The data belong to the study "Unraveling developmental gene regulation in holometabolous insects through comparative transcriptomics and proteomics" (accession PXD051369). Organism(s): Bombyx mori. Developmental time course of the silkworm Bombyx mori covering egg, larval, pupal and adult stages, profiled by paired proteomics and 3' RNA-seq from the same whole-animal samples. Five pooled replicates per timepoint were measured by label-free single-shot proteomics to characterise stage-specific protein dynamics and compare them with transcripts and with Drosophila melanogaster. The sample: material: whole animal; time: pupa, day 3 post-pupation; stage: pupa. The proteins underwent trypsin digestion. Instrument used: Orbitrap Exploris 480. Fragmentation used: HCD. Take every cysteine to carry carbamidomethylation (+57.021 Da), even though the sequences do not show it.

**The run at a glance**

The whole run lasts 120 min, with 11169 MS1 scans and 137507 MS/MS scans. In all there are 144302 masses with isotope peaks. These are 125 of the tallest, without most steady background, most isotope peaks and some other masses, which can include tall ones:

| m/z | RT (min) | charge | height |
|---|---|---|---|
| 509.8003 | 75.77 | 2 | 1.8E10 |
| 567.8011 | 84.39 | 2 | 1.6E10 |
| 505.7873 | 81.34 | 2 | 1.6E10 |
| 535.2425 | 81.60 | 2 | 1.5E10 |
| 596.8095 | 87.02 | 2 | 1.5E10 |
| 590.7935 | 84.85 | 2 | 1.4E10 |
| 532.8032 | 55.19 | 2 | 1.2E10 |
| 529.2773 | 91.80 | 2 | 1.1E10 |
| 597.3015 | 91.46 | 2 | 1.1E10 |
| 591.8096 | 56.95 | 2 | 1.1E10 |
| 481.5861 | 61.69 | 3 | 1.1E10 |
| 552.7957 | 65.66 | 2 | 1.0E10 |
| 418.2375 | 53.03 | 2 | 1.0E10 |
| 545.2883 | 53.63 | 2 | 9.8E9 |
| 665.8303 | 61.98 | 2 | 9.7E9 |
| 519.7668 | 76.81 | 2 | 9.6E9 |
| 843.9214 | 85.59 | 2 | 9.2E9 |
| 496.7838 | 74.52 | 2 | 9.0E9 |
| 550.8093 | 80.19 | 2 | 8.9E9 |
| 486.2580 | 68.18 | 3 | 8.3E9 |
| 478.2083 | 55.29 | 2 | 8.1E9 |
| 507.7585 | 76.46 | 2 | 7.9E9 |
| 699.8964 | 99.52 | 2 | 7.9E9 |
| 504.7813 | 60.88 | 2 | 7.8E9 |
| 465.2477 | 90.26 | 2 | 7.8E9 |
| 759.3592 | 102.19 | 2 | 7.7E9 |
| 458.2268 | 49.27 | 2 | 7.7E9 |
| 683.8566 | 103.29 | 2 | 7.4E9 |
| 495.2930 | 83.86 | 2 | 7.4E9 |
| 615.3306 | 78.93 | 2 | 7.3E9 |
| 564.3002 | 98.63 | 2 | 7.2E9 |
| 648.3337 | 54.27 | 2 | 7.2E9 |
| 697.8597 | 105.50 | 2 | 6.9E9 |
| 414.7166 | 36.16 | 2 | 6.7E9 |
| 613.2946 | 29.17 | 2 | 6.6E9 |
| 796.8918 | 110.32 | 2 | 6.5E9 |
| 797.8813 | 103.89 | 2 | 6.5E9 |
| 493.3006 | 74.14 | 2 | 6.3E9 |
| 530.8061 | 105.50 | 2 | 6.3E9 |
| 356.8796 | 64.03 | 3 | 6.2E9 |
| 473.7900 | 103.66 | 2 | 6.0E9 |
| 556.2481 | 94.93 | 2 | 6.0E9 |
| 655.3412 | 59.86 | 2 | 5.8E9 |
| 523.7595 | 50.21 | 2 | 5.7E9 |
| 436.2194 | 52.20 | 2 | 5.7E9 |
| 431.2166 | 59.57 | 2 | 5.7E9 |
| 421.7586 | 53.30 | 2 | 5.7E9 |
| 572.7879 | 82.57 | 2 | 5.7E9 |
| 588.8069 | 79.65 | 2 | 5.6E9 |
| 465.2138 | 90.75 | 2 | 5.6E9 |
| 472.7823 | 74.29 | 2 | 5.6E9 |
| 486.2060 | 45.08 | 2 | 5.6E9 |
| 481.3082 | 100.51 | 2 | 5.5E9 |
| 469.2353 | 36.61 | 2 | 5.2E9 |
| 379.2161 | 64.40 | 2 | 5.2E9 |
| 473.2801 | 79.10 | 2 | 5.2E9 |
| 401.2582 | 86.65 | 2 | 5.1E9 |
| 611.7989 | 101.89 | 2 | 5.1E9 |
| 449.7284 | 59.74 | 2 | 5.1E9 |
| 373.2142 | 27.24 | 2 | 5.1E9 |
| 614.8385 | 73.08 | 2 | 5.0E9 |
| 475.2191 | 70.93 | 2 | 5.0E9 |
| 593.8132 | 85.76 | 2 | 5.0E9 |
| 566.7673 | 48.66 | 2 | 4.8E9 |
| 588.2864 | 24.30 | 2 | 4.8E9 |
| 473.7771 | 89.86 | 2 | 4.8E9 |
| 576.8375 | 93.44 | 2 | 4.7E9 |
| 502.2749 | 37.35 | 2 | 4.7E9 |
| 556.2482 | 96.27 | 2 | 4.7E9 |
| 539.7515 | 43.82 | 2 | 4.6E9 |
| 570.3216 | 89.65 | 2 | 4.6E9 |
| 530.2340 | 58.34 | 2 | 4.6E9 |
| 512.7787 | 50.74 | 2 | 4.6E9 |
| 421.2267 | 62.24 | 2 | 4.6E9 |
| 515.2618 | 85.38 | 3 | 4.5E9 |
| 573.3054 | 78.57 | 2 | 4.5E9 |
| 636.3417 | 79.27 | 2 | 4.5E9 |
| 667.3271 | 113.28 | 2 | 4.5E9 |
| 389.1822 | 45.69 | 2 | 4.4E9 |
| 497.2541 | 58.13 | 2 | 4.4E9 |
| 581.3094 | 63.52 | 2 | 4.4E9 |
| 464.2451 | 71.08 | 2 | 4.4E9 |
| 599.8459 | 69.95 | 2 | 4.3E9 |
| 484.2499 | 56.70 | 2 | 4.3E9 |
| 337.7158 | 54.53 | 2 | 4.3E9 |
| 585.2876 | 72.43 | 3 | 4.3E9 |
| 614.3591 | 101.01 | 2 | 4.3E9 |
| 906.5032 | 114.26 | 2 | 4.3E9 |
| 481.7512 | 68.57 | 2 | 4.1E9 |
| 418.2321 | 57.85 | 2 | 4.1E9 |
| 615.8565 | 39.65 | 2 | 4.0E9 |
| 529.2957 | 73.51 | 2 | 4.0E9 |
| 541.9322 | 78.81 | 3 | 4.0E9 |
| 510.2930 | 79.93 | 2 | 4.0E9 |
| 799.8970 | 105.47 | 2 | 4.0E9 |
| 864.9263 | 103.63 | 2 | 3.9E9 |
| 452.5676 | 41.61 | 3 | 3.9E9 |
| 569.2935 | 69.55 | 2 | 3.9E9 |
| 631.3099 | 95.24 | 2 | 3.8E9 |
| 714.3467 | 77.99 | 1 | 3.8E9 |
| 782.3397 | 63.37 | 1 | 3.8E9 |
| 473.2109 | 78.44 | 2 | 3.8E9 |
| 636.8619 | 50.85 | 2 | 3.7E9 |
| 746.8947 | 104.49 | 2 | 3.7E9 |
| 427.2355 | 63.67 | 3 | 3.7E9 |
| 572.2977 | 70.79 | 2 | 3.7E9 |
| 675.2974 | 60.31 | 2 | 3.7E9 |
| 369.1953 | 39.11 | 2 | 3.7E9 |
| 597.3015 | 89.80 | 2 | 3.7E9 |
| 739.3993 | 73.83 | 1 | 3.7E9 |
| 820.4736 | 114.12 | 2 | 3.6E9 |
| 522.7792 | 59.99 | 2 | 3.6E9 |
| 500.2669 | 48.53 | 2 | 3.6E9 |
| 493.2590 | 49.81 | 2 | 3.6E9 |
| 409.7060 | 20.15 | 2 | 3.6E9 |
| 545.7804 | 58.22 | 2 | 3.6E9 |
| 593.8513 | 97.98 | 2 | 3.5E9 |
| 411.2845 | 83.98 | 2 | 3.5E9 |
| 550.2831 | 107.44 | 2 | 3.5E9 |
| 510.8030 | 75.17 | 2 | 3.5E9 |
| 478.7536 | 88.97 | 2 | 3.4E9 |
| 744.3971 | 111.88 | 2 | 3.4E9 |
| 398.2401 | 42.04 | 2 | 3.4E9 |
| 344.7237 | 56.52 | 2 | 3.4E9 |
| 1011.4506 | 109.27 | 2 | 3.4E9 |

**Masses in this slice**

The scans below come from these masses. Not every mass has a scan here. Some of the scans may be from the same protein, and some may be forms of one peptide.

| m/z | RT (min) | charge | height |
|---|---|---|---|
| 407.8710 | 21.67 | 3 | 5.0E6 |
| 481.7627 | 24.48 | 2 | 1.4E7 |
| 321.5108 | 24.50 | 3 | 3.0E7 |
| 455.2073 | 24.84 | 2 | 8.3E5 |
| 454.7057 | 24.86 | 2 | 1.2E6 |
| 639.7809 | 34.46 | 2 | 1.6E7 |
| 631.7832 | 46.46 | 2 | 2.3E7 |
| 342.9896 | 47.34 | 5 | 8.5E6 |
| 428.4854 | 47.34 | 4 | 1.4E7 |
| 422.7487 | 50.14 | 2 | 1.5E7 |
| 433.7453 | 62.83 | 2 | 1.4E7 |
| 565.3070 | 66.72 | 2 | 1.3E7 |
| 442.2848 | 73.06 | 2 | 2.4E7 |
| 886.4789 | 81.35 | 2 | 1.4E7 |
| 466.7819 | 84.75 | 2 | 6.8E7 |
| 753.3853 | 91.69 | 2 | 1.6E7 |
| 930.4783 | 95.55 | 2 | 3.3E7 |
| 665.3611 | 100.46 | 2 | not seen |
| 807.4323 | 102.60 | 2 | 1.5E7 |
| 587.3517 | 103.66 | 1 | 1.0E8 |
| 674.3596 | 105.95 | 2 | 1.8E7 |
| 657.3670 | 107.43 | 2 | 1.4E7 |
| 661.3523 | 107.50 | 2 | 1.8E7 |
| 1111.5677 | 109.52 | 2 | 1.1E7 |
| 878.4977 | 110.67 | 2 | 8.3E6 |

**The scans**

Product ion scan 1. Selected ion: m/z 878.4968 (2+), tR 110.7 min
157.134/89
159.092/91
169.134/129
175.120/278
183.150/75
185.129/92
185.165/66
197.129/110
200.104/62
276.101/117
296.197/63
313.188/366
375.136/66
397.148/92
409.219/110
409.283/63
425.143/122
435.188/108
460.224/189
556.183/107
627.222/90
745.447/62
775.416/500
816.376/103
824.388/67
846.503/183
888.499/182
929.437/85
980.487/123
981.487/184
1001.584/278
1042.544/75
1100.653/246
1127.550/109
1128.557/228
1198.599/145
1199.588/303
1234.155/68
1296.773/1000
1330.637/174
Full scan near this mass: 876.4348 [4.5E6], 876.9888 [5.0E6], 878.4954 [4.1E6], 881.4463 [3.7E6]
Sequences that fit:
- IAQM[+15.9949]PVVLIPIQFDR: 0.99
Fragment ions: a2 = 157.134; int PV-CO = 169.134; y1 = 175.120; b2 = 185.129; int PV = 197.129; int AQ = 200.104; int QM[+15.9949] = 276.101; int PVV = 296.197; b3 = 313.188; int PVVL = 409.283; b4 = 460.224; y6 = 775.416; p-CH4SO++ = 846.503; y7 = 888.499; y8 = 1001.584; y9 = 1100.653; y11 = 1296.773

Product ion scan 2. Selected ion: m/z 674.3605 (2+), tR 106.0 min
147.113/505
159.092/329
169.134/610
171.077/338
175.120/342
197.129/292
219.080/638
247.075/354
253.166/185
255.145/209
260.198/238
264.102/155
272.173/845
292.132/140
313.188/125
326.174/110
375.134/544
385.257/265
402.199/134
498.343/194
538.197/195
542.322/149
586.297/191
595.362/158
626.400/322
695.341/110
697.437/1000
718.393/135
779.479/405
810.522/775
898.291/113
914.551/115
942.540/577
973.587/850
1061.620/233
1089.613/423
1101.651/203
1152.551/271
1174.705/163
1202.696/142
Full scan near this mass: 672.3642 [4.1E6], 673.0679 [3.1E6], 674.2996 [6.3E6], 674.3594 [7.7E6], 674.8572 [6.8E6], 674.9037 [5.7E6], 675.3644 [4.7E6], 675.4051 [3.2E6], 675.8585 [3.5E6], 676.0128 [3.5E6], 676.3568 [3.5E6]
Sequences that fit:
- DMQYLAQIIPR: 0.99
Fragment ions: y1 = 175.120; a2 = 219.080; b2 = 247.075; y2-NH3 = 255.145; y2 = 272.173; int QY = 292.132; int LAQ = 313.188; b3 = 375.134; y3 = 385.257; y4 = 498.343; b4 = 538.197; y5 = 626.400; y6 = 697.437; y7 = 810.522; y8 = 973.587; y9 = 1101.651

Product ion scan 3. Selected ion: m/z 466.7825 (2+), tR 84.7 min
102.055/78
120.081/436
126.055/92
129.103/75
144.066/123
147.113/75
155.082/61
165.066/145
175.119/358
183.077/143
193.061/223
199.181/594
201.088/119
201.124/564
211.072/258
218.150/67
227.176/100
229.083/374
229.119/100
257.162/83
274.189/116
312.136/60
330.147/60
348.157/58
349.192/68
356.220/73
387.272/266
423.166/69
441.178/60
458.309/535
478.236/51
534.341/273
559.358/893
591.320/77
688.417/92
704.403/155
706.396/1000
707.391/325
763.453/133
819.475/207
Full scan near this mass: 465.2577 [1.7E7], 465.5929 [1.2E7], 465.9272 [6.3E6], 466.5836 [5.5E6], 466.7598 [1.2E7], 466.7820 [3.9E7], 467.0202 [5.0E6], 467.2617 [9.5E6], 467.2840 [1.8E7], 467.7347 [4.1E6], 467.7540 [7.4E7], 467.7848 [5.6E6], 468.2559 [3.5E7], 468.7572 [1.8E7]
Sequences that fit:
- IIGDVFIR: 0.95
Fragment ions: imm F = 120.081; y1 = 175.119; a2 = 199.181; b2 = 227.176; y4 = 534.341; y6 = 706.396; y7 = 819.475
Probable second peptide in the scan: DILLEMAK, 2+, precursor 466.76. Ions: y1 = 147.113; y2 = 218.150; b2 = 229.119; y3 = 349.192; y4 = 478.236; y5 = 591.320; y6 = 704.403

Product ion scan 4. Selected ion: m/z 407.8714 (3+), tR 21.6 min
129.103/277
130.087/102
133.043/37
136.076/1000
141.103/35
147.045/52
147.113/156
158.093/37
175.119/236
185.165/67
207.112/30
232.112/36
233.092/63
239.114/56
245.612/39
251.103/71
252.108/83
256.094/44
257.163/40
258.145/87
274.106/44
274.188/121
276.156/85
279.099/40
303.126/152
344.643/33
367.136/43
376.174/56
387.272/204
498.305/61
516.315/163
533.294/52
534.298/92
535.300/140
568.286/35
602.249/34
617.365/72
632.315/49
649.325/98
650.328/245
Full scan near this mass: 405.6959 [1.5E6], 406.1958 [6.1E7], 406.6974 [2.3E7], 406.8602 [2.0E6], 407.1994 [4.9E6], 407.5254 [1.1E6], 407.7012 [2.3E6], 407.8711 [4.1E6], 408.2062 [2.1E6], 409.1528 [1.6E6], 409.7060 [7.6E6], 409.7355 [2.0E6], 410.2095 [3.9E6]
Sequences that fit:
- THHNDTELVR: 0.99
Fragment ions: y1-NH3 = 158.093; y1 = 175.119; b2 = 239.114; b4++ = 245.612; y2-NH3 = 257.163; y2 = 274.188; b5++ = 303.126; b6-H2O++ = 344.643; int HND = 367.136; b3 = 376.174; y3 = 387.272; y4-H2O = 498.305; y4 = 516.315; y5 = 617.365

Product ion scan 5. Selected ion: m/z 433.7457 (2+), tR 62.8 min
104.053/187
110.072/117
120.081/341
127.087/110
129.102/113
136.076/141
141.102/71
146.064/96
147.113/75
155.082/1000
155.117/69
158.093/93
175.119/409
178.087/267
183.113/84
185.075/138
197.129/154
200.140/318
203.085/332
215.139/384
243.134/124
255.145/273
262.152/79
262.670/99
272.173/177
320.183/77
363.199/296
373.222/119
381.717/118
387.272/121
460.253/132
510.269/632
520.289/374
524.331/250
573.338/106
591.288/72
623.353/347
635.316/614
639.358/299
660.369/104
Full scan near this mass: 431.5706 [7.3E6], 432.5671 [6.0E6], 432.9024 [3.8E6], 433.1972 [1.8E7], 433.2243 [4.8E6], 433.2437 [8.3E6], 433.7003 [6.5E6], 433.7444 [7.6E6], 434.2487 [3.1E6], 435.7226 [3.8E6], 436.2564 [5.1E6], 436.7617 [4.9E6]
Sequences that fit:
- ELIFTSR as its M+1 isotope: 0.99
Fragment ions: imm F = 120.081; y1-NH3 = 158.093; y1 = 175.119; a2 = 215.139; b2 = 243.134; y2 = 262.152; y3 = 363.199; y4 = 510.269; y5 = 623.353

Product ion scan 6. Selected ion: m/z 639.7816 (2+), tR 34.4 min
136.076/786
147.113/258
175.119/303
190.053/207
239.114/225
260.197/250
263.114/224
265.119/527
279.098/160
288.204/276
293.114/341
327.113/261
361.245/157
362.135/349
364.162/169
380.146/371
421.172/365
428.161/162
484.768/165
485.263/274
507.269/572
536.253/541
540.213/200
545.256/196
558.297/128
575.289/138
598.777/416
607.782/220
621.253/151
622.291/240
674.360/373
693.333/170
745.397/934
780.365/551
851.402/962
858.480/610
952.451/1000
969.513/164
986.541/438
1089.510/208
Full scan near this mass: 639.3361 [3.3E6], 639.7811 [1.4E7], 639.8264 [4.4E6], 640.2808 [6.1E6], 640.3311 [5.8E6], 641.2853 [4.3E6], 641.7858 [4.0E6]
Sequences that fit:
- [+42.0106]-M[+15.9949]HTASADGQFR: 0.99
Fragment ions: y1 = 175.119; b1 = 190.053; b2-CH4SO = 263.114; b2 = 327.113; b3-CH4SO = 364.162; b3 = 428.161; y4 = 507.269; y10-H2O++ = 536.253; y10++ = 545.256; p-CH4SO++ = 607.782; y5 = 622.291; y6 = 693.333; y7 = 780.365; y8 = 851.402; y9 = 952.451; y10 = 1089.510

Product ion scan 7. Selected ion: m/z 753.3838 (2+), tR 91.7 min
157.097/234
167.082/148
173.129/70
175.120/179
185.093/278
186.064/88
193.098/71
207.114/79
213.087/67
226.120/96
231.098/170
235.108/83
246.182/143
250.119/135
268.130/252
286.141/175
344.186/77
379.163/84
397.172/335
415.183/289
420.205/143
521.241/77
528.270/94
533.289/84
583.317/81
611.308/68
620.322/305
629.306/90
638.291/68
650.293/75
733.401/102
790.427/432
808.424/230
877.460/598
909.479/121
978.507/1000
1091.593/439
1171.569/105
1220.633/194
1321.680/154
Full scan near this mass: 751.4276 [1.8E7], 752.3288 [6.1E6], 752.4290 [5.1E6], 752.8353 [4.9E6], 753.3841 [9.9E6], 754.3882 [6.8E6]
Sequences that fit:
- [+42.0106]-AATELTSGISLGGMR: 0.85
- anything else: 0.15
Fragment ions: a2 = 157.097; b2-H2O = 167.082; y1 = 175.120; b2 = 185.093; int TE-H2O = 213.087; int TE = 231.098; b3-H2O = 268.130; b3 = 286.141; b4-H2O = 397.172; b4 = 415.183; y4 = 420.205; b5 = 528.270; y5 = 533.289; b6-H2O = 611.308; y6 = 620.322; y7 = 733.401; y8 = 790.427; y9 = 877.460; y10 = 978.507; y11 = 1091.593; y12 = 1220.633; y13 = 1321.680

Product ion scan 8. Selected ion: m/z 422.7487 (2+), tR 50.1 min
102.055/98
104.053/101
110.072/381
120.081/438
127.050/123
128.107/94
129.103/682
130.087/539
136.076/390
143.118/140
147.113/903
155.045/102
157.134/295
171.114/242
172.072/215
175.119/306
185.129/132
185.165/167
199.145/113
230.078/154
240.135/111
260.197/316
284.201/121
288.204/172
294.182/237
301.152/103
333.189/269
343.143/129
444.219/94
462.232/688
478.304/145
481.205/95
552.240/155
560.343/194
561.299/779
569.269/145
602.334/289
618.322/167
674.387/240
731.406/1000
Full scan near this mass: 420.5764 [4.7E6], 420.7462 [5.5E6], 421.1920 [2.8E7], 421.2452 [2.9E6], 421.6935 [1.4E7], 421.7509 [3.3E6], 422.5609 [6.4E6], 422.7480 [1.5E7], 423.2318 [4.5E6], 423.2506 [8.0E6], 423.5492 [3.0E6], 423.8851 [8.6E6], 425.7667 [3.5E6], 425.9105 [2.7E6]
Sequences that fit:
- LGLVETGR: 0.98
Fragment ions: imm E = 102.055; a2 = 143.118; b2 = 171.114; y1 = 175.119; b3 = 284.201; y3 = 333.189; y4-H2O = 444.219; y4 = 462.232; y5 = 561.299; y6 = 674.387; y7 = 731.406

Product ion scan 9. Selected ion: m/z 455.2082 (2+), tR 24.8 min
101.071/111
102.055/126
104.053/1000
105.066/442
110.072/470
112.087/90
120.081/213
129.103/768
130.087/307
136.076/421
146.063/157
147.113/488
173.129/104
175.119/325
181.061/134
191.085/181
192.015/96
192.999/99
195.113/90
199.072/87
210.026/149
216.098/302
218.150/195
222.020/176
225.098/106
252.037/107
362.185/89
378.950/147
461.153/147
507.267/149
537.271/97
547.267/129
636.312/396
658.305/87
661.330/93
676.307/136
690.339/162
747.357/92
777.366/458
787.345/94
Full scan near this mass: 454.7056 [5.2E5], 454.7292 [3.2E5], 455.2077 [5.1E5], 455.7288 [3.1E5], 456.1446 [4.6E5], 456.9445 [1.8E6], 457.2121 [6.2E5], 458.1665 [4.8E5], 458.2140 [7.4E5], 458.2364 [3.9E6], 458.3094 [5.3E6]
Sequences that fit:
- MSDEEVAK as its M+1 isotope: 0.98
Fragment ions: imm E = 102.055; imm M = 104.053; y1-H2O = 129.103; y1-NH3 = 130.087; y1 = 147.113; a2 = 191.085; y2 = 218.150; int SDEE = 461.153; y6 = 690.339; y7 = 777.366

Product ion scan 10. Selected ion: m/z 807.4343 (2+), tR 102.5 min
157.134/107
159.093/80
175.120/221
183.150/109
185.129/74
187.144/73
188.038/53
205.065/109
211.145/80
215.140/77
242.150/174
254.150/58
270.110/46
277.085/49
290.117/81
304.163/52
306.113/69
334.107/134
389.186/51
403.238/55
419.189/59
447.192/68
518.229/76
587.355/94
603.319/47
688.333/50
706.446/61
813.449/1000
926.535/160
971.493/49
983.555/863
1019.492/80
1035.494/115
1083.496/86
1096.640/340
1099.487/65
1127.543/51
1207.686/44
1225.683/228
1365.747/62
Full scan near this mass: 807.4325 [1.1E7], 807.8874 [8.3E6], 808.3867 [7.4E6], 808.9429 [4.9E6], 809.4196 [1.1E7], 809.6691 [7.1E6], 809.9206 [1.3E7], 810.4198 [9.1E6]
Sequences that fit:
- ALGM[+15.9949]ELGLPEALVER: 0.99
Fragment ions: a2 = 157.134; y1 = 175.120; int LP-CO = 183.150; b2 = 185.129; int GM[+15.9949] = 205.065; int LP = 211.145; b3 = 242.150; int M[+15.9949]E = 277.085; y2 = 304.163; int GM[+15.9949]E = 334.107; b4 = 389.186; int LGM[+15.9949]E = 447.192; b5 = 518.229; y5 = 587.355; b7 = 688.333; y7 = 813.449; y8 = 926.535; y9 = 983.555; y10 = 1096.640; y11 = 1225.683; y13-CH4SO = 1365.747

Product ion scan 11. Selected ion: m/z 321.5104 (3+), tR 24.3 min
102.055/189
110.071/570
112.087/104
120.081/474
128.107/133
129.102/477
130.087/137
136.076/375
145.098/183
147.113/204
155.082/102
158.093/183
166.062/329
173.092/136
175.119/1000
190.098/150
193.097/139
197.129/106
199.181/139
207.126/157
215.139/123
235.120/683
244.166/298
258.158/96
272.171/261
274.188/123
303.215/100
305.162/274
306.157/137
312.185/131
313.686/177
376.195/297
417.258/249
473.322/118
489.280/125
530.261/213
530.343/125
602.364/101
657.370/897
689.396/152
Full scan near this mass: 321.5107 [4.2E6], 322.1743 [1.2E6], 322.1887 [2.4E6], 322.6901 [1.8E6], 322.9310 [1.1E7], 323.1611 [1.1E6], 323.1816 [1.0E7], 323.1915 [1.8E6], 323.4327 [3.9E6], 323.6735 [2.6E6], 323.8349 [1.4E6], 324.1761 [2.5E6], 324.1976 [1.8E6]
Sequences that fit:
- APHPALSNR: 0.99
Fragment ions: imm H = 110.071; imm R-NH3 = 112.087; y1-NH3 = 158.093; y1 = 175.119; b3 = 306.157; y3 = 376.195; y4 = 489.280; y6 = 657.370

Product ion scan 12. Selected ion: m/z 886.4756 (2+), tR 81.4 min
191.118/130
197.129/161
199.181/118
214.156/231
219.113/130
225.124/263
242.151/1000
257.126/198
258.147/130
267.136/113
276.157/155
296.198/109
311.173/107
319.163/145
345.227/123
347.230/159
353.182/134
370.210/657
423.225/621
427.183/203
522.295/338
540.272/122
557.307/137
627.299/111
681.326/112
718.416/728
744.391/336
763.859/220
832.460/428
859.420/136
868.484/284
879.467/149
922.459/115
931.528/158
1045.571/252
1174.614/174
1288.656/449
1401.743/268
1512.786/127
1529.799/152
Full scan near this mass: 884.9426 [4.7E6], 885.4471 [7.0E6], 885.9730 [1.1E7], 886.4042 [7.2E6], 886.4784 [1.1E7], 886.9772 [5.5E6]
Sequences that fit:
- IQQLNENVNPVVFEK as its M+1 isotope: 0.99
Fragment ions: int PV = 197.129; a2 = 214.156; b2-NH3 = 225.124; b2 = 242.151; int QQ = 257.126; y2-H2O = 258.147; y2 = 276.157; int PVV = 296.198; int VNP = 311.173; b3-NH3 = 353.182; b3 = 370.210; y3 = 423.225; y4 = 522.295; y6 = 718.416; y7 = 832.460; b8-NH3 = 922.459; y8 = 931.528; y9 = 1045.571; y10 = 1174.614; y11 = 1288.656; y12 = 1401.743; y13-NH3 = 1512.786; y13 = 1529.799

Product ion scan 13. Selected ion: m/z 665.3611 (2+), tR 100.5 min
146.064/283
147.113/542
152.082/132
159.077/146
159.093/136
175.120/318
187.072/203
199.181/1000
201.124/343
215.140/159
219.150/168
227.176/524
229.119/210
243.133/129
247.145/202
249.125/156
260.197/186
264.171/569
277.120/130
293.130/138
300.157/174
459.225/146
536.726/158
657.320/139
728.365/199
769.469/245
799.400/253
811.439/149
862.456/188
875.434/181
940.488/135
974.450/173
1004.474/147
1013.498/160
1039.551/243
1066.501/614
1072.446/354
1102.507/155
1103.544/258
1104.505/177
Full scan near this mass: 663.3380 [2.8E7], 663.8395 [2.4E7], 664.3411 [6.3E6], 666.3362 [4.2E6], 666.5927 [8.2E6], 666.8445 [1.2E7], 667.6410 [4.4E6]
Sequences that fit:
- IIVEFASM[+15.9949]YLK: 0.99
Fragment ions: y1 = 147.113; a2 = 199.181; b2 = 227.176; y2 = 260.197; y6 = 728.365; y7-CH4SO = 811.439; y7 = 875.434; y8 = 1004.474; y9-CH4SO = 1039.551; y9 = 1103.544

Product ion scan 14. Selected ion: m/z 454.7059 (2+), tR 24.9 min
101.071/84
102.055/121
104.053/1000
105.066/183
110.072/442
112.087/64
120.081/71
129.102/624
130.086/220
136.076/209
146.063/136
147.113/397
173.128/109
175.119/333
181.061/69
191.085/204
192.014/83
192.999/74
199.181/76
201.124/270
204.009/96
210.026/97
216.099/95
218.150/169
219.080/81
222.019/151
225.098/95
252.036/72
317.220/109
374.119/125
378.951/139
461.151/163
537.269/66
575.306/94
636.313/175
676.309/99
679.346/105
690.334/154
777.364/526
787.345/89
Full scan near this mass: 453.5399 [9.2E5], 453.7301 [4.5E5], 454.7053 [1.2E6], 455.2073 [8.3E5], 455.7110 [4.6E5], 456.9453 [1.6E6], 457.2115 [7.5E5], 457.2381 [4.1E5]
Sequences that fit:
- MSDEEVAK: 0.99
Fragment ions: imm E = 102.055; imm M = 104.053; y1-H2O = 129.102; y1-NH3 = 130.086; y1 = 147.113; a2 = 191.085; y2-NH3 = 201.124; y2 = 218.150; b2 = 219.080; y3 = 317.220; int DEE = 374.119; int SDEE = 461.151; y5 = 575.306; y6 = 690.334; y7 = 777.364

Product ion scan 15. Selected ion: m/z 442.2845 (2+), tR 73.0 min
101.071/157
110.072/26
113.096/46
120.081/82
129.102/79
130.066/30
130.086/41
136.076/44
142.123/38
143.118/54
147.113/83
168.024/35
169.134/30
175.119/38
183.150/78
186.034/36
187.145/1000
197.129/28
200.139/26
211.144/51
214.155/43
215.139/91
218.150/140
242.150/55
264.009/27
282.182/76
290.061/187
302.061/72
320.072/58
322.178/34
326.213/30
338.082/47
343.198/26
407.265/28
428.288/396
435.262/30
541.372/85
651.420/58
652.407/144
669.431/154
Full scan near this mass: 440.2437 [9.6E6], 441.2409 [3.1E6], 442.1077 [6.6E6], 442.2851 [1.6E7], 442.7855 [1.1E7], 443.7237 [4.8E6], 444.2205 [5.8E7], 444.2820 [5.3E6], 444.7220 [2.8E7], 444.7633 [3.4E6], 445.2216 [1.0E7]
Sequences that fit:
- TIQLPIAK: 0.90
Fragment ions: imm Q = 101.071; y1-H2O = 129.102; y1-NH3 = 130.086; y1 = 147.113; int LP-CO = 183.150; a2 = 187.145; b2-H2O = 197.129; y2-H2O = 200.139; int LP = 211.144; int IQ-CO = 214.155; b2 = 215.139; y2 = 218.150; int IQ = 242.150; int PIA = 282.182; b3 = 343.198; y4 = 428.288; y5 = 541.372; y6-NH3 = 652.407; y6 = 669.431

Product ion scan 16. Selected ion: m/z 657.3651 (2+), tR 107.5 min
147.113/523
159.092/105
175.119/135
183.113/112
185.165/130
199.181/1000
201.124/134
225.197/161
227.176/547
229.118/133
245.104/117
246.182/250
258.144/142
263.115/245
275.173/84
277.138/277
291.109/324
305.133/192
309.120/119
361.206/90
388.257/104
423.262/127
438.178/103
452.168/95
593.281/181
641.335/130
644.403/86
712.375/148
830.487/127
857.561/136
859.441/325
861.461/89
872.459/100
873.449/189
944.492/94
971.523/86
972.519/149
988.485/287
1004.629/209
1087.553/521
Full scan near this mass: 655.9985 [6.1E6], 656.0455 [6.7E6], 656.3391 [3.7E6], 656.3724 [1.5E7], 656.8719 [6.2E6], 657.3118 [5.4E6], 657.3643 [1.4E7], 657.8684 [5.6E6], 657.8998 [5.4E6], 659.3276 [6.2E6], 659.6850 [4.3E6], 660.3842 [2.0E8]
Against scan 13, this peptide measures about 15.99 Da lighter. Recurring here: that scan's b2 and y1. Shifted by that mass: scan 13's y6 to 712.375, y7 to 859.441, y8 to 988.485, y9 to 1087.553.
Sequences that fit:
- IIVEFASMYLK: 0.99
Fragment ions: y1 = 147.113; a2 = 199.181; int VE-CO = 201.124; b2 = 227.176; int VE = 229.118; y3 = 423.262; y5 = 641.335; y6 = 712.375; y7 = 859.441; b8-H2O = 873.449; y8 = 988.485; y9 = 1087.553

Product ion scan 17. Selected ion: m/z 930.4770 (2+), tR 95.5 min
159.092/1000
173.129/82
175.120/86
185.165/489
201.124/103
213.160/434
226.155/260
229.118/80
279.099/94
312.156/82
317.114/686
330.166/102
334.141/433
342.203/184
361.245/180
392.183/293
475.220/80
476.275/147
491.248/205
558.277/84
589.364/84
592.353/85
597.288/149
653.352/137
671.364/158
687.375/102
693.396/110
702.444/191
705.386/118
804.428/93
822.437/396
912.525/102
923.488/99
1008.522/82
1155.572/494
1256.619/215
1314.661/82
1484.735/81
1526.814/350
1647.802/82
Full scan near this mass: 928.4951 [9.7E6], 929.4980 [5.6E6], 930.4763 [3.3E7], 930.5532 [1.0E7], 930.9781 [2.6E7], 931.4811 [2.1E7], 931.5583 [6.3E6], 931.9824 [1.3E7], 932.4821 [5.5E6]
Sequences that fit:
- VLYDLTPKPPATTEWE: 0.90
Fragment ions: imm W = 159.092; a2 = 185.165; int DL-CO = 201.124; b2 = 213.160; int PK = 226.155; int DL = 229.118; int YD = 279.099; int DLT-H2O = 312.156; int DLT = 330.166; y2 = 334.141; int LYD = 392.183; b4 = 491.248; int PPATTE = 597.288; b6-H2O = 687.375; b6 = 705.386; b8-H2O = 912.525; y10 = 1155.572; y11 = 1256.619; y13 = 1484.735; b14 = 1526.814; y14 = 1647.802

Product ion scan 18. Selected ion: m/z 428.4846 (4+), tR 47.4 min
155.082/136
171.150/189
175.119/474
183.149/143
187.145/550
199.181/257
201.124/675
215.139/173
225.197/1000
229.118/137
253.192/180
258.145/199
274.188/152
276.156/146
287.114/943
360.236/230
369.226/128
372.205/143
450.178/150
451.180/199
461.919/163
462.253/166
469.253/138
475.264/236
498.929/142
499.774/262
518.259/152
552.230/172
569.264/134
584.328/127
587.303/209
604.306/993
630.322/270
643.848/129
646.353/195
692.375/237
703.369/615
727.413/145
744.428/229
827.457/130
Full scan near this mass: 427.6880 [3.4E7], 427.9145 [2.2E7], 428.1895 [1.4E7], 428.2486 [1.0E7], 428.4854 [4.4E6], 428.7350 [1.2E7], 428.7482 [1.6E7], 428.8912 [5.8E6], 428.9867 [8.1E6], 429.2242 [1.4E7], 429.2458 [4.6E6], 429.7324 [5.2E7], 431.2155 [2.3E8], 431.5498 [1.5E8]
Sequences that fit:
- VVEPLKDFHKDEVR: 0.99
Fragment ions: a2 = 171.150; y1 = 175.119; y2 = 274.188; y11+++ = 461.919; y11+++ isotope = 462.253; y4 = 518.259; y9++ = 587.303; y10++ = 643.848; y5 = 646.353; y11++ = 692.375

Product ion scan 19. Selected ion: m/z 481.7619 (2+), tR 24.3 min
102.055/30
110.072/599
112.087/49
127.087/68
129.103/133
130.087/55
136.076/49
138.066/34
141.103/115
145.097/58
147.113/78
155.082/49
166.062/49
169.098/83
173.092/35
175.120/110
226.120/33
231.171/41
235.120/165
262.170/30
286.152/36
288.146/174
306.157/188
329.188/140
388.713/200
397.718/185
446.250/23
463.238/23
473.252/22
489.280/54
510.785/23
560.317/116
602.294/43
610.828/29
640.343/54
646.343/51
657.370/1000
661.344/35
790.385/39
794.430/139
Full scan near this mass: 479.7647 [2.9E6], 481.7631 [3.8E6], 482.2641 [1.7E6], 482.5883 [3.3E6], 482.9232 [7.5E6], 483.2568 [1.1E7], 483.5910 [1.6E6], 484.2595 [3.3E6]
The same neutral mass as scan 11, in a different charge state and at about the same time. Recurring here: that scan's b3, y1, y4 and y6.
Sequences that fit:
- APHPALSNR: 0.99
Fragment ions: imm H = 110.072; imm R-NH3 = 112.087; a2 = 141.103; b2 = 169.098; y1 = 175.120; int PH = 235.120; b3-H2O = 288.146; b3 = 306.157; y6++ = 329.188; y7-H2O++ = 388.713; y7++ = 397.718; p-NH3++ = 473.252; y4 = 489.280; y5 = 560.317; y6-NH3 = 640.343; y6 = 657.370; y7 = 794.430

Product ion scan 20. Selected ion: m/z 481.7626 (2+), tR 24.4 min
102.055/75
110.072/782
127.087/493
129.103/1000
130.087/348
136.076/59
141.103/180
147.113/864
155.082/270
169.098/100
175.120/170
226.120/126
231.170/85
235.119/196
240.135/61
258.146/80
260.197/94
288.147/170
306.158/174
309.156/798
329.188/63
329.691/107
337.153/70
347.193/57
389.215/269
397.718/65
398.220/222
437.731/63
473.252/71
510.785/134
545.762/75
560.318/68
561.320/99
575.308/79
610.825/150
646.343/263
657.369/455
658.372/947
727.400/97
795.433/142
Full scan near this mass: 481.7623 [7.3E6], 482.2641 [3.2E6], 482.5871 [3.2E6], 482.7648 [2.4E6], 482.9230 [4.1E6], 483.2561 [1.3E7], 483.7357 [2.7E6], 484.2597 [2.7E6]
Same neutral mass as scan 11, in a different charge state and at about the same time. The peaks in common include that scan's b3, y1 and y6.
Sequences that fit:
- APHPALSNR: 0.95
Fragment ions: imm H = 110.072; a2 = 141.103; b2 = 169.098; y1 = 175.120; b3-H2O = 288.147; b3 = 306.158; y6++ = 329.188; y7++ = 397.718; y8-NH3++ = 437.731; p-NH3++ = 473.252; y5 = 560.318; y6 = 657.369

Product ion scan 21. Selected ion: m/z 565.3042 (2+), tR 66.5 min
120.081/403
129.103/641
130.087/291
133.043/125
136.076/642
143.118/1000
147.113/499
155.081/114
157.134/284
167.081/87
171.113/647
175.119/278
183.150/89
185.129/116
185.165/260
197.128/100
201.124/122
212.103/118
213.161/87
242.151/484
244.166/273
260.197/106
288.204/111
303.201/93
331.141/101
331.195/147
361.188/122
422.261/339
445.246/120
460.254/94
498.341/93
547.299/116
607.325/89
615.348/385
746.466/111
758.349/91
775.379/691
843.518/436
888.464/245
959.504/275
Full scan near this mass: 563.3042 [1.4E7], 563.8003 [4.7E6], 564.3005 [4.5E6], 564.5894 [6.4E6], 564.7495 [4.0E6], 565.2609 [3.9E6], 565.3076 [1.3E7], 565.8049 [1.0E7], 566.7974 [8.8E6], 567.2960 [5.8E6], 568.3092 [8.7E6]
Sequences that fit:
- GIALCGLNSPK: 0.99
Fragment ions: y1-H2O = 129.103; y1-NH3 = 130.087; imm C(cam) = 133.043; a2 = 143.118; y1 = 147.113; int IA-CO = 157.134; b2 = 171.113; int IA = 185.129; b3 = 242.151; y2 = 244.166; y3 = 331.195; y4 = 445.246; y6 = 615.348; y7-NH3 = 758.349; y7 = 775.379; y8 = 888.464; y9 = 959.504

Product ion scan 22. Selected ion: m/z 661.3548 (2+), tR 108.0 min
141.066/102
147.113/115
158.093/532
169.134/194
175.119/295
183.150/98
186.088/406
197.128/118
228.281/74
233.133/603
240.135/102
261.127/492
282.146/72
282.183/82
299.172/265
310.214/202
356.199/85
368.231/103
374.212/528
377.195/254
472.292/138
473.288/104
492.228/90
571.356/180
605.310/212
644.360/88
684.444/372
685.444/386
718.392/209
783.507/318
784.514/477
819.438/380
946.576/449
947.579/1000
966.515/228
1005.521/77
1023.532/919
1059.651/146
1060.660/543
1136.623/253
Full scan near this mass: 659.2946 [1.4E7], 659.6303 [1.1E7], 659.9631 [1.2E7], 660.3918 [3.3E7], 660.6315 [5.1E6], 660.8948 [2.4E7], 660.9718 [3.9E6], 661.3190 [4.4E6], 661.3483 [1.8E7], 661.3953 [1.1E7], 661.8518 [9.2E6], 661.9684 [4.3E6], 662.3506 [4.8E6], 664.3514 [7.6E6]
Sequences that fit:
- NALGFTLIDAMR: 0.90
Fragment ions: a2 = 158.093; y1 = 175.119; b2 = 186.088; b3-NH3 = 282.146; b3 = 299.172; b4 = 356.199; y3 = 377.195; y4 = 492.228; y5 = 605.310; y6 = 718.392; y7 = 819.438; y8 = 966.515; y9-H2O = 1005.521; y9 = 1023.532; y10 = 1136.623
Probable second peptide in the scan: M[+15.9949]LLYVIVSPLR, 2+, precursor 660.39. Ions: b2 = 261.127; b3 = 374.212; y4 = 472.292; y5 = 571.356; y6 = 684.444; y7 = 783.507; y8 = 946.576

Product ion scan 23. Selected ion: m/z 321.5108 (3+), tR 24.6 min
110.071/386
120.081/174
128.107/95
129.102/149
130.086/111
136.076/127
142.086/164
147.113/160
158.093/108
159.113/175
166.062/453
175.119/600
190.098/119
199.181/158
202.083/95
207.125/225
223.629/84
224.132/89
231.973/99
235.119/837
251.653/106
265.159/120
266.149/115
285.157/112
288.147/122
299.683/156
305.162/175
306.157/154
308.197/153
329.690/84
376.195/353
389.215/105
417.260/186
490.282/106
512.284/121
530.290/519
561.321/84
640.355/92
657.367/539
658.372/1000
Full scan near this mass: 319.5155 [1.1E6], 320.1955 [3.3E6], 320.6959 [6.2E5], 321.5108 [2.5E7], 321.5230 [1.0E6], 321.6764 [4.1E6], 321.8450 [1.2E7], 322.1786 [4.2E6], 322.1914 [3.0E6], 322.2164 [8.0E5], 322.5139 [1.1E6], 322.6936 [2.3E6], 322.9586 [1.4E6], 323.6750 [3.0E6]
The same neutral mass as scan 20, in a different charge state and at about the same time. Recurring here: that scan's b3, y1 and y6.
Sequences that fit:
- APHPALSNR: 0.90
Fragment ions: imm H = 110.071; y1-NH3 = 158.093; y1 = 175.119; b3-H2O = 288.147; b3 = 306.157; y3 = 376.195; y6 = 657.367

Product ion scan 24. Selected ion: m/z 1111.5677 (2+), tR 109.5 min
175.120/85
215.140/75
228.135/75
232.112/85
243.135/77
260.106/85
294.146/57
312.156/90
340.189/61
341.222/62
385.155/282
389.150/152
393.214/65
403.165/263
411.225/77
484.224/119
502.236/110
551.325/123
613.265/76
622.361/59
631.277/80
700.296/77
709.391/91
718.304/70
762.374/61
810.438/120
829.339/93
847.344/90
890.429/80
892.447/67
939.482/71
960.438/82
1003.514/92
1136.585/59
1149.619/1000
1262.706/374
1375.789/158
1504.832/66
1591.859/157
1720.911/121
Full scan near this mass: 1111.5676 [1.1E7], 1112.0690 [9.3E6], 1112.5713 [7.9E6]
Sequences that fit:
- ELCVESEILPLETSAYQLK: 0.99
Fragment ions: a2 = 215.140; int CV-CO = 232.112; b2 = 243.135; int CV = 260.106; int PLE = 340.189; b3-H2O = 385.155; int CVE = 389.150; b3 = 403.165; b4-H2O = 484.224; b4 = 502.236; y4 = 551.325; b5-H2O = 613.265; y5 = 622.361; b5 = 631.277; b6-H2O = 700.296; y6 = 709.391; b6 = 718.304; y7 = 810.438; b7-H2O = 829.339; b7 = 847.344; y8 = 939.482; b8 = 960.438; y10 = 1149.619; y11 = 1262.706; y12 = 1375.789; y13 = 1504.832; y14 = 1591.859; y15 = 1720.911

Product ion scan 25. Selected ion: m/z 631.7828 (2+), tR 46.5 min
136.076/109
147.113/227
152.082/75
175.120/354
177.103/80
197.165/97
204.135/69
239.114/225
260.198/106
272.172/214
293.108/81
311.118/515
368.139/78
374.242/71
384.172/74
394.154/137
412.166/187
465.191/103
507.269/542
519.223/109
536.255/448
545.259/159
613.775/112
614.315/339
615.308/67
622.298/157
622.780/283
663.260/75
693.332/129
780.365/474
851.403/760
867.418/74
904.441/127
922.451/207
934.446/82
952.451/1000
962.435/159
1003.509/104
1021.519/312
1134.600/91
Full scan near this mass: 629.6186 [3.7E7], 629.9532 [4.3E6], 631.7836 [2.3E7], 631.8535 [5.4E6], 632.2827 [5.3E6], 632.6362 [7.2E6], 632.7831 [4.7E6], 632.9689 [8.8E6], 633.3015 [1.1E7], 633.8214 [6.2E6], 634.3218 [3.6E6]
Relative to scan 6, the neutral mass is about 16.00 Da lighter. Shared peaks include that scan's y1, y4, y5, y6, y7, y8, y9 and y10++. Shifted by that mass: scan 6's b2 to 311.118, b3 to 412.166.
Sequences that fit:
- [+42.0106]-MHTASADGQFR: 0.99
Fragment ions: y1 = 175.120; int HT = 239.114; b2-H2O = 293.108; b2 = 311.118; a3 = 384.172; b3-H2O = 394.154; b3 = 412.166; b4-H2O = 465.191; y4 = 507.269; y10-H2O++ = 536.255; y10++ = 545.259; y5 = 622.298; p-H2O++ = 622.780; y6 = 693.332; y7 = 780.365; y8 = 851.403; y9-H2O = 934.446; y9 = 952.451

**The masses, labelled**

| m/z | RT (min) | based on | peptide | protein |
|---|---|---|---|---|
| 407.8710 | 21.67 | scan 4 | THHNDTELVR | GMP synthase (glutamine-hydrolyzing) (A0A8R1WHW2) |
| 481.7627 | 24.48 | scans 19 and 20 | APHPALSNR | N-acetylneuraminate lyase (A0A8R2R6R7) |
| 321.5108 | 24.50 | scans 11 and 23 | APHPALSNR | N-acetylneuraminate lyase (A0A8R2R6R7) |
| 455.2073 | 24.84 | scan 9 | MSDEEVAK as its M+1 isotope | Uncharacterized protein (A0A8R2AHT3) |
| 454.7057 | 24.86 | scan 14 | MSDEEVAK | Uncharacterized protein (A0A8R2AHT3) |
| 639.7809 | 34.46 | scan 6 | [+42.0106]-M[+15.9949]HTASADGQFR | GMP synthase (glutamine-hydrolyzing) (A0A8R1WHW2) |
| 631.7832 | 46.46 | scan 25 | [+42.0106]-MHTASADGQFR | GMP synthase (glutamine-hydrolyzing) (A0A8R1WHW2) |
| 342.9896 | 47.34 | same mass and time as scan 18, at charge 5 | VVEPLKDFHKDEVR | GMP synthase (glutamine-hydrolyzing) (A0A8R1WHW2) |
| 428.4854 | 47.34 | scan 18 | VVEPLKDFHKDEVR | GMP synthase (glutamine-hydrolyzing) (A0A8R1WHW2) |
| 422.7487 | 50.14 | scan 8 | LGLVETGR | Uncharacterized protein (A0A8R2AHT3) |
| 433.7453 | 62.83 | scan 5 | ELIFTSR as its M+1 isotope | Uncharacterized protein (A0A8R2AHT3) |
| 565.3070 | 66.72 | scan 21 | GIALCGLNSPK | Uncharacterized protein (A0A8R2AHT3) |
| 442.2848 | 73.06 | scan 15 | TIQLPIAK | Uncharacterized protein (A0A8R2AHT3) |
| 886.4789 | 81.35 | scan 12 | IQQLNENVNPVVFEK as its M+1 isotope | Uncharacterized protein (A0A8R2AHT3) |
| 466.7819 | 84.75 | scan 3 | IIGDVFIR | GMP synthase (glutamine-hydrolyzing) (A0A8R1WHW2) |
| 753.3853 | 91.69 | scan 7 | [+42.0106]-AATELTSGISLGGMR | N-acetylneuraminate lyase (A0A8R2R6R7) |
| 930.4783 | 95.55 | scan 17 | VLYDLTPKPPATTEWE | GMP synthase (glutamine-hydrolyzing) (A0A8R1WHW2) |
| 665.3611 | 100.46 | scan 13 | IIVEFASM[+15.9949]YLK | GMP synthase (glutamine-hydrolyzing) (A0A8R1WHW2) |
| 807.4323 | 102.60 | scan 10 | ALGM[+15.9949]ELGLPEALVER | GMP synthase (glutamine-hydrolyzing) (A0A8R1WHW2) |
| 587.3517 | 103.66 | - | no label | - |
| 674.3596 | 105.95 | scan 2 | DMQYLAQIIPR | GMP synthase (glutamine-hydrolyzing) (A0A8R1WHW2) |
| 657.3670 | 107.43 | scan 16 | IIVEFASMYLK | GMP synthase (glutamine-hydrolyzing) (A0A8R1WHW2) |
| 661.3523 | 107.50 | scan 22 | NALGFTLIDAMR | Uncharacterized protein (A0A8R2AHT3) |
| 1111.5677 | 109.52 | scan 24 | ELCVESEILPLETSAYQLK | GMP synthase (glutamine-hydrolyzing) (A0A8R1WHW2) |
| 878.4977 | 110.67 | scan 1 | IAQM[+15.9949]PVVLIPIQFDR | GMP synthase (glutamine-hydrolyzing) (A0A8R1WHW2) |

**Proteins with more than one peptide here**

- Scans 1, 2, 3, 4, 6, 10, 13, 16, 17, 18, 24 and 25: 10 peptides of GMP synthase (glutamine-hydrolyzing) (A0A8R1WHW2). These scans cover residues 1-11, 42-60, 332-339, 383-392, 400-428, 461-471, 536-546, 602-616 and 673-688 of its 688 residues.
- Scans 5, 8, 9, 12, 14, 15, 21 and 22: 7 peptides of Uncharacterized protein (101737137, A0A8R2AHT3). These scans cover residues 25-39, 46-56, 59-70, 107-114, 163-170 and 185-199 of its 297 residues.
- Scans 7, 11, 19, 20 and 23: 2 peptides of N-acetylneuraminate lyase (A0A8R2R6R7). These scans cover residues 267-290 of its 309 residues.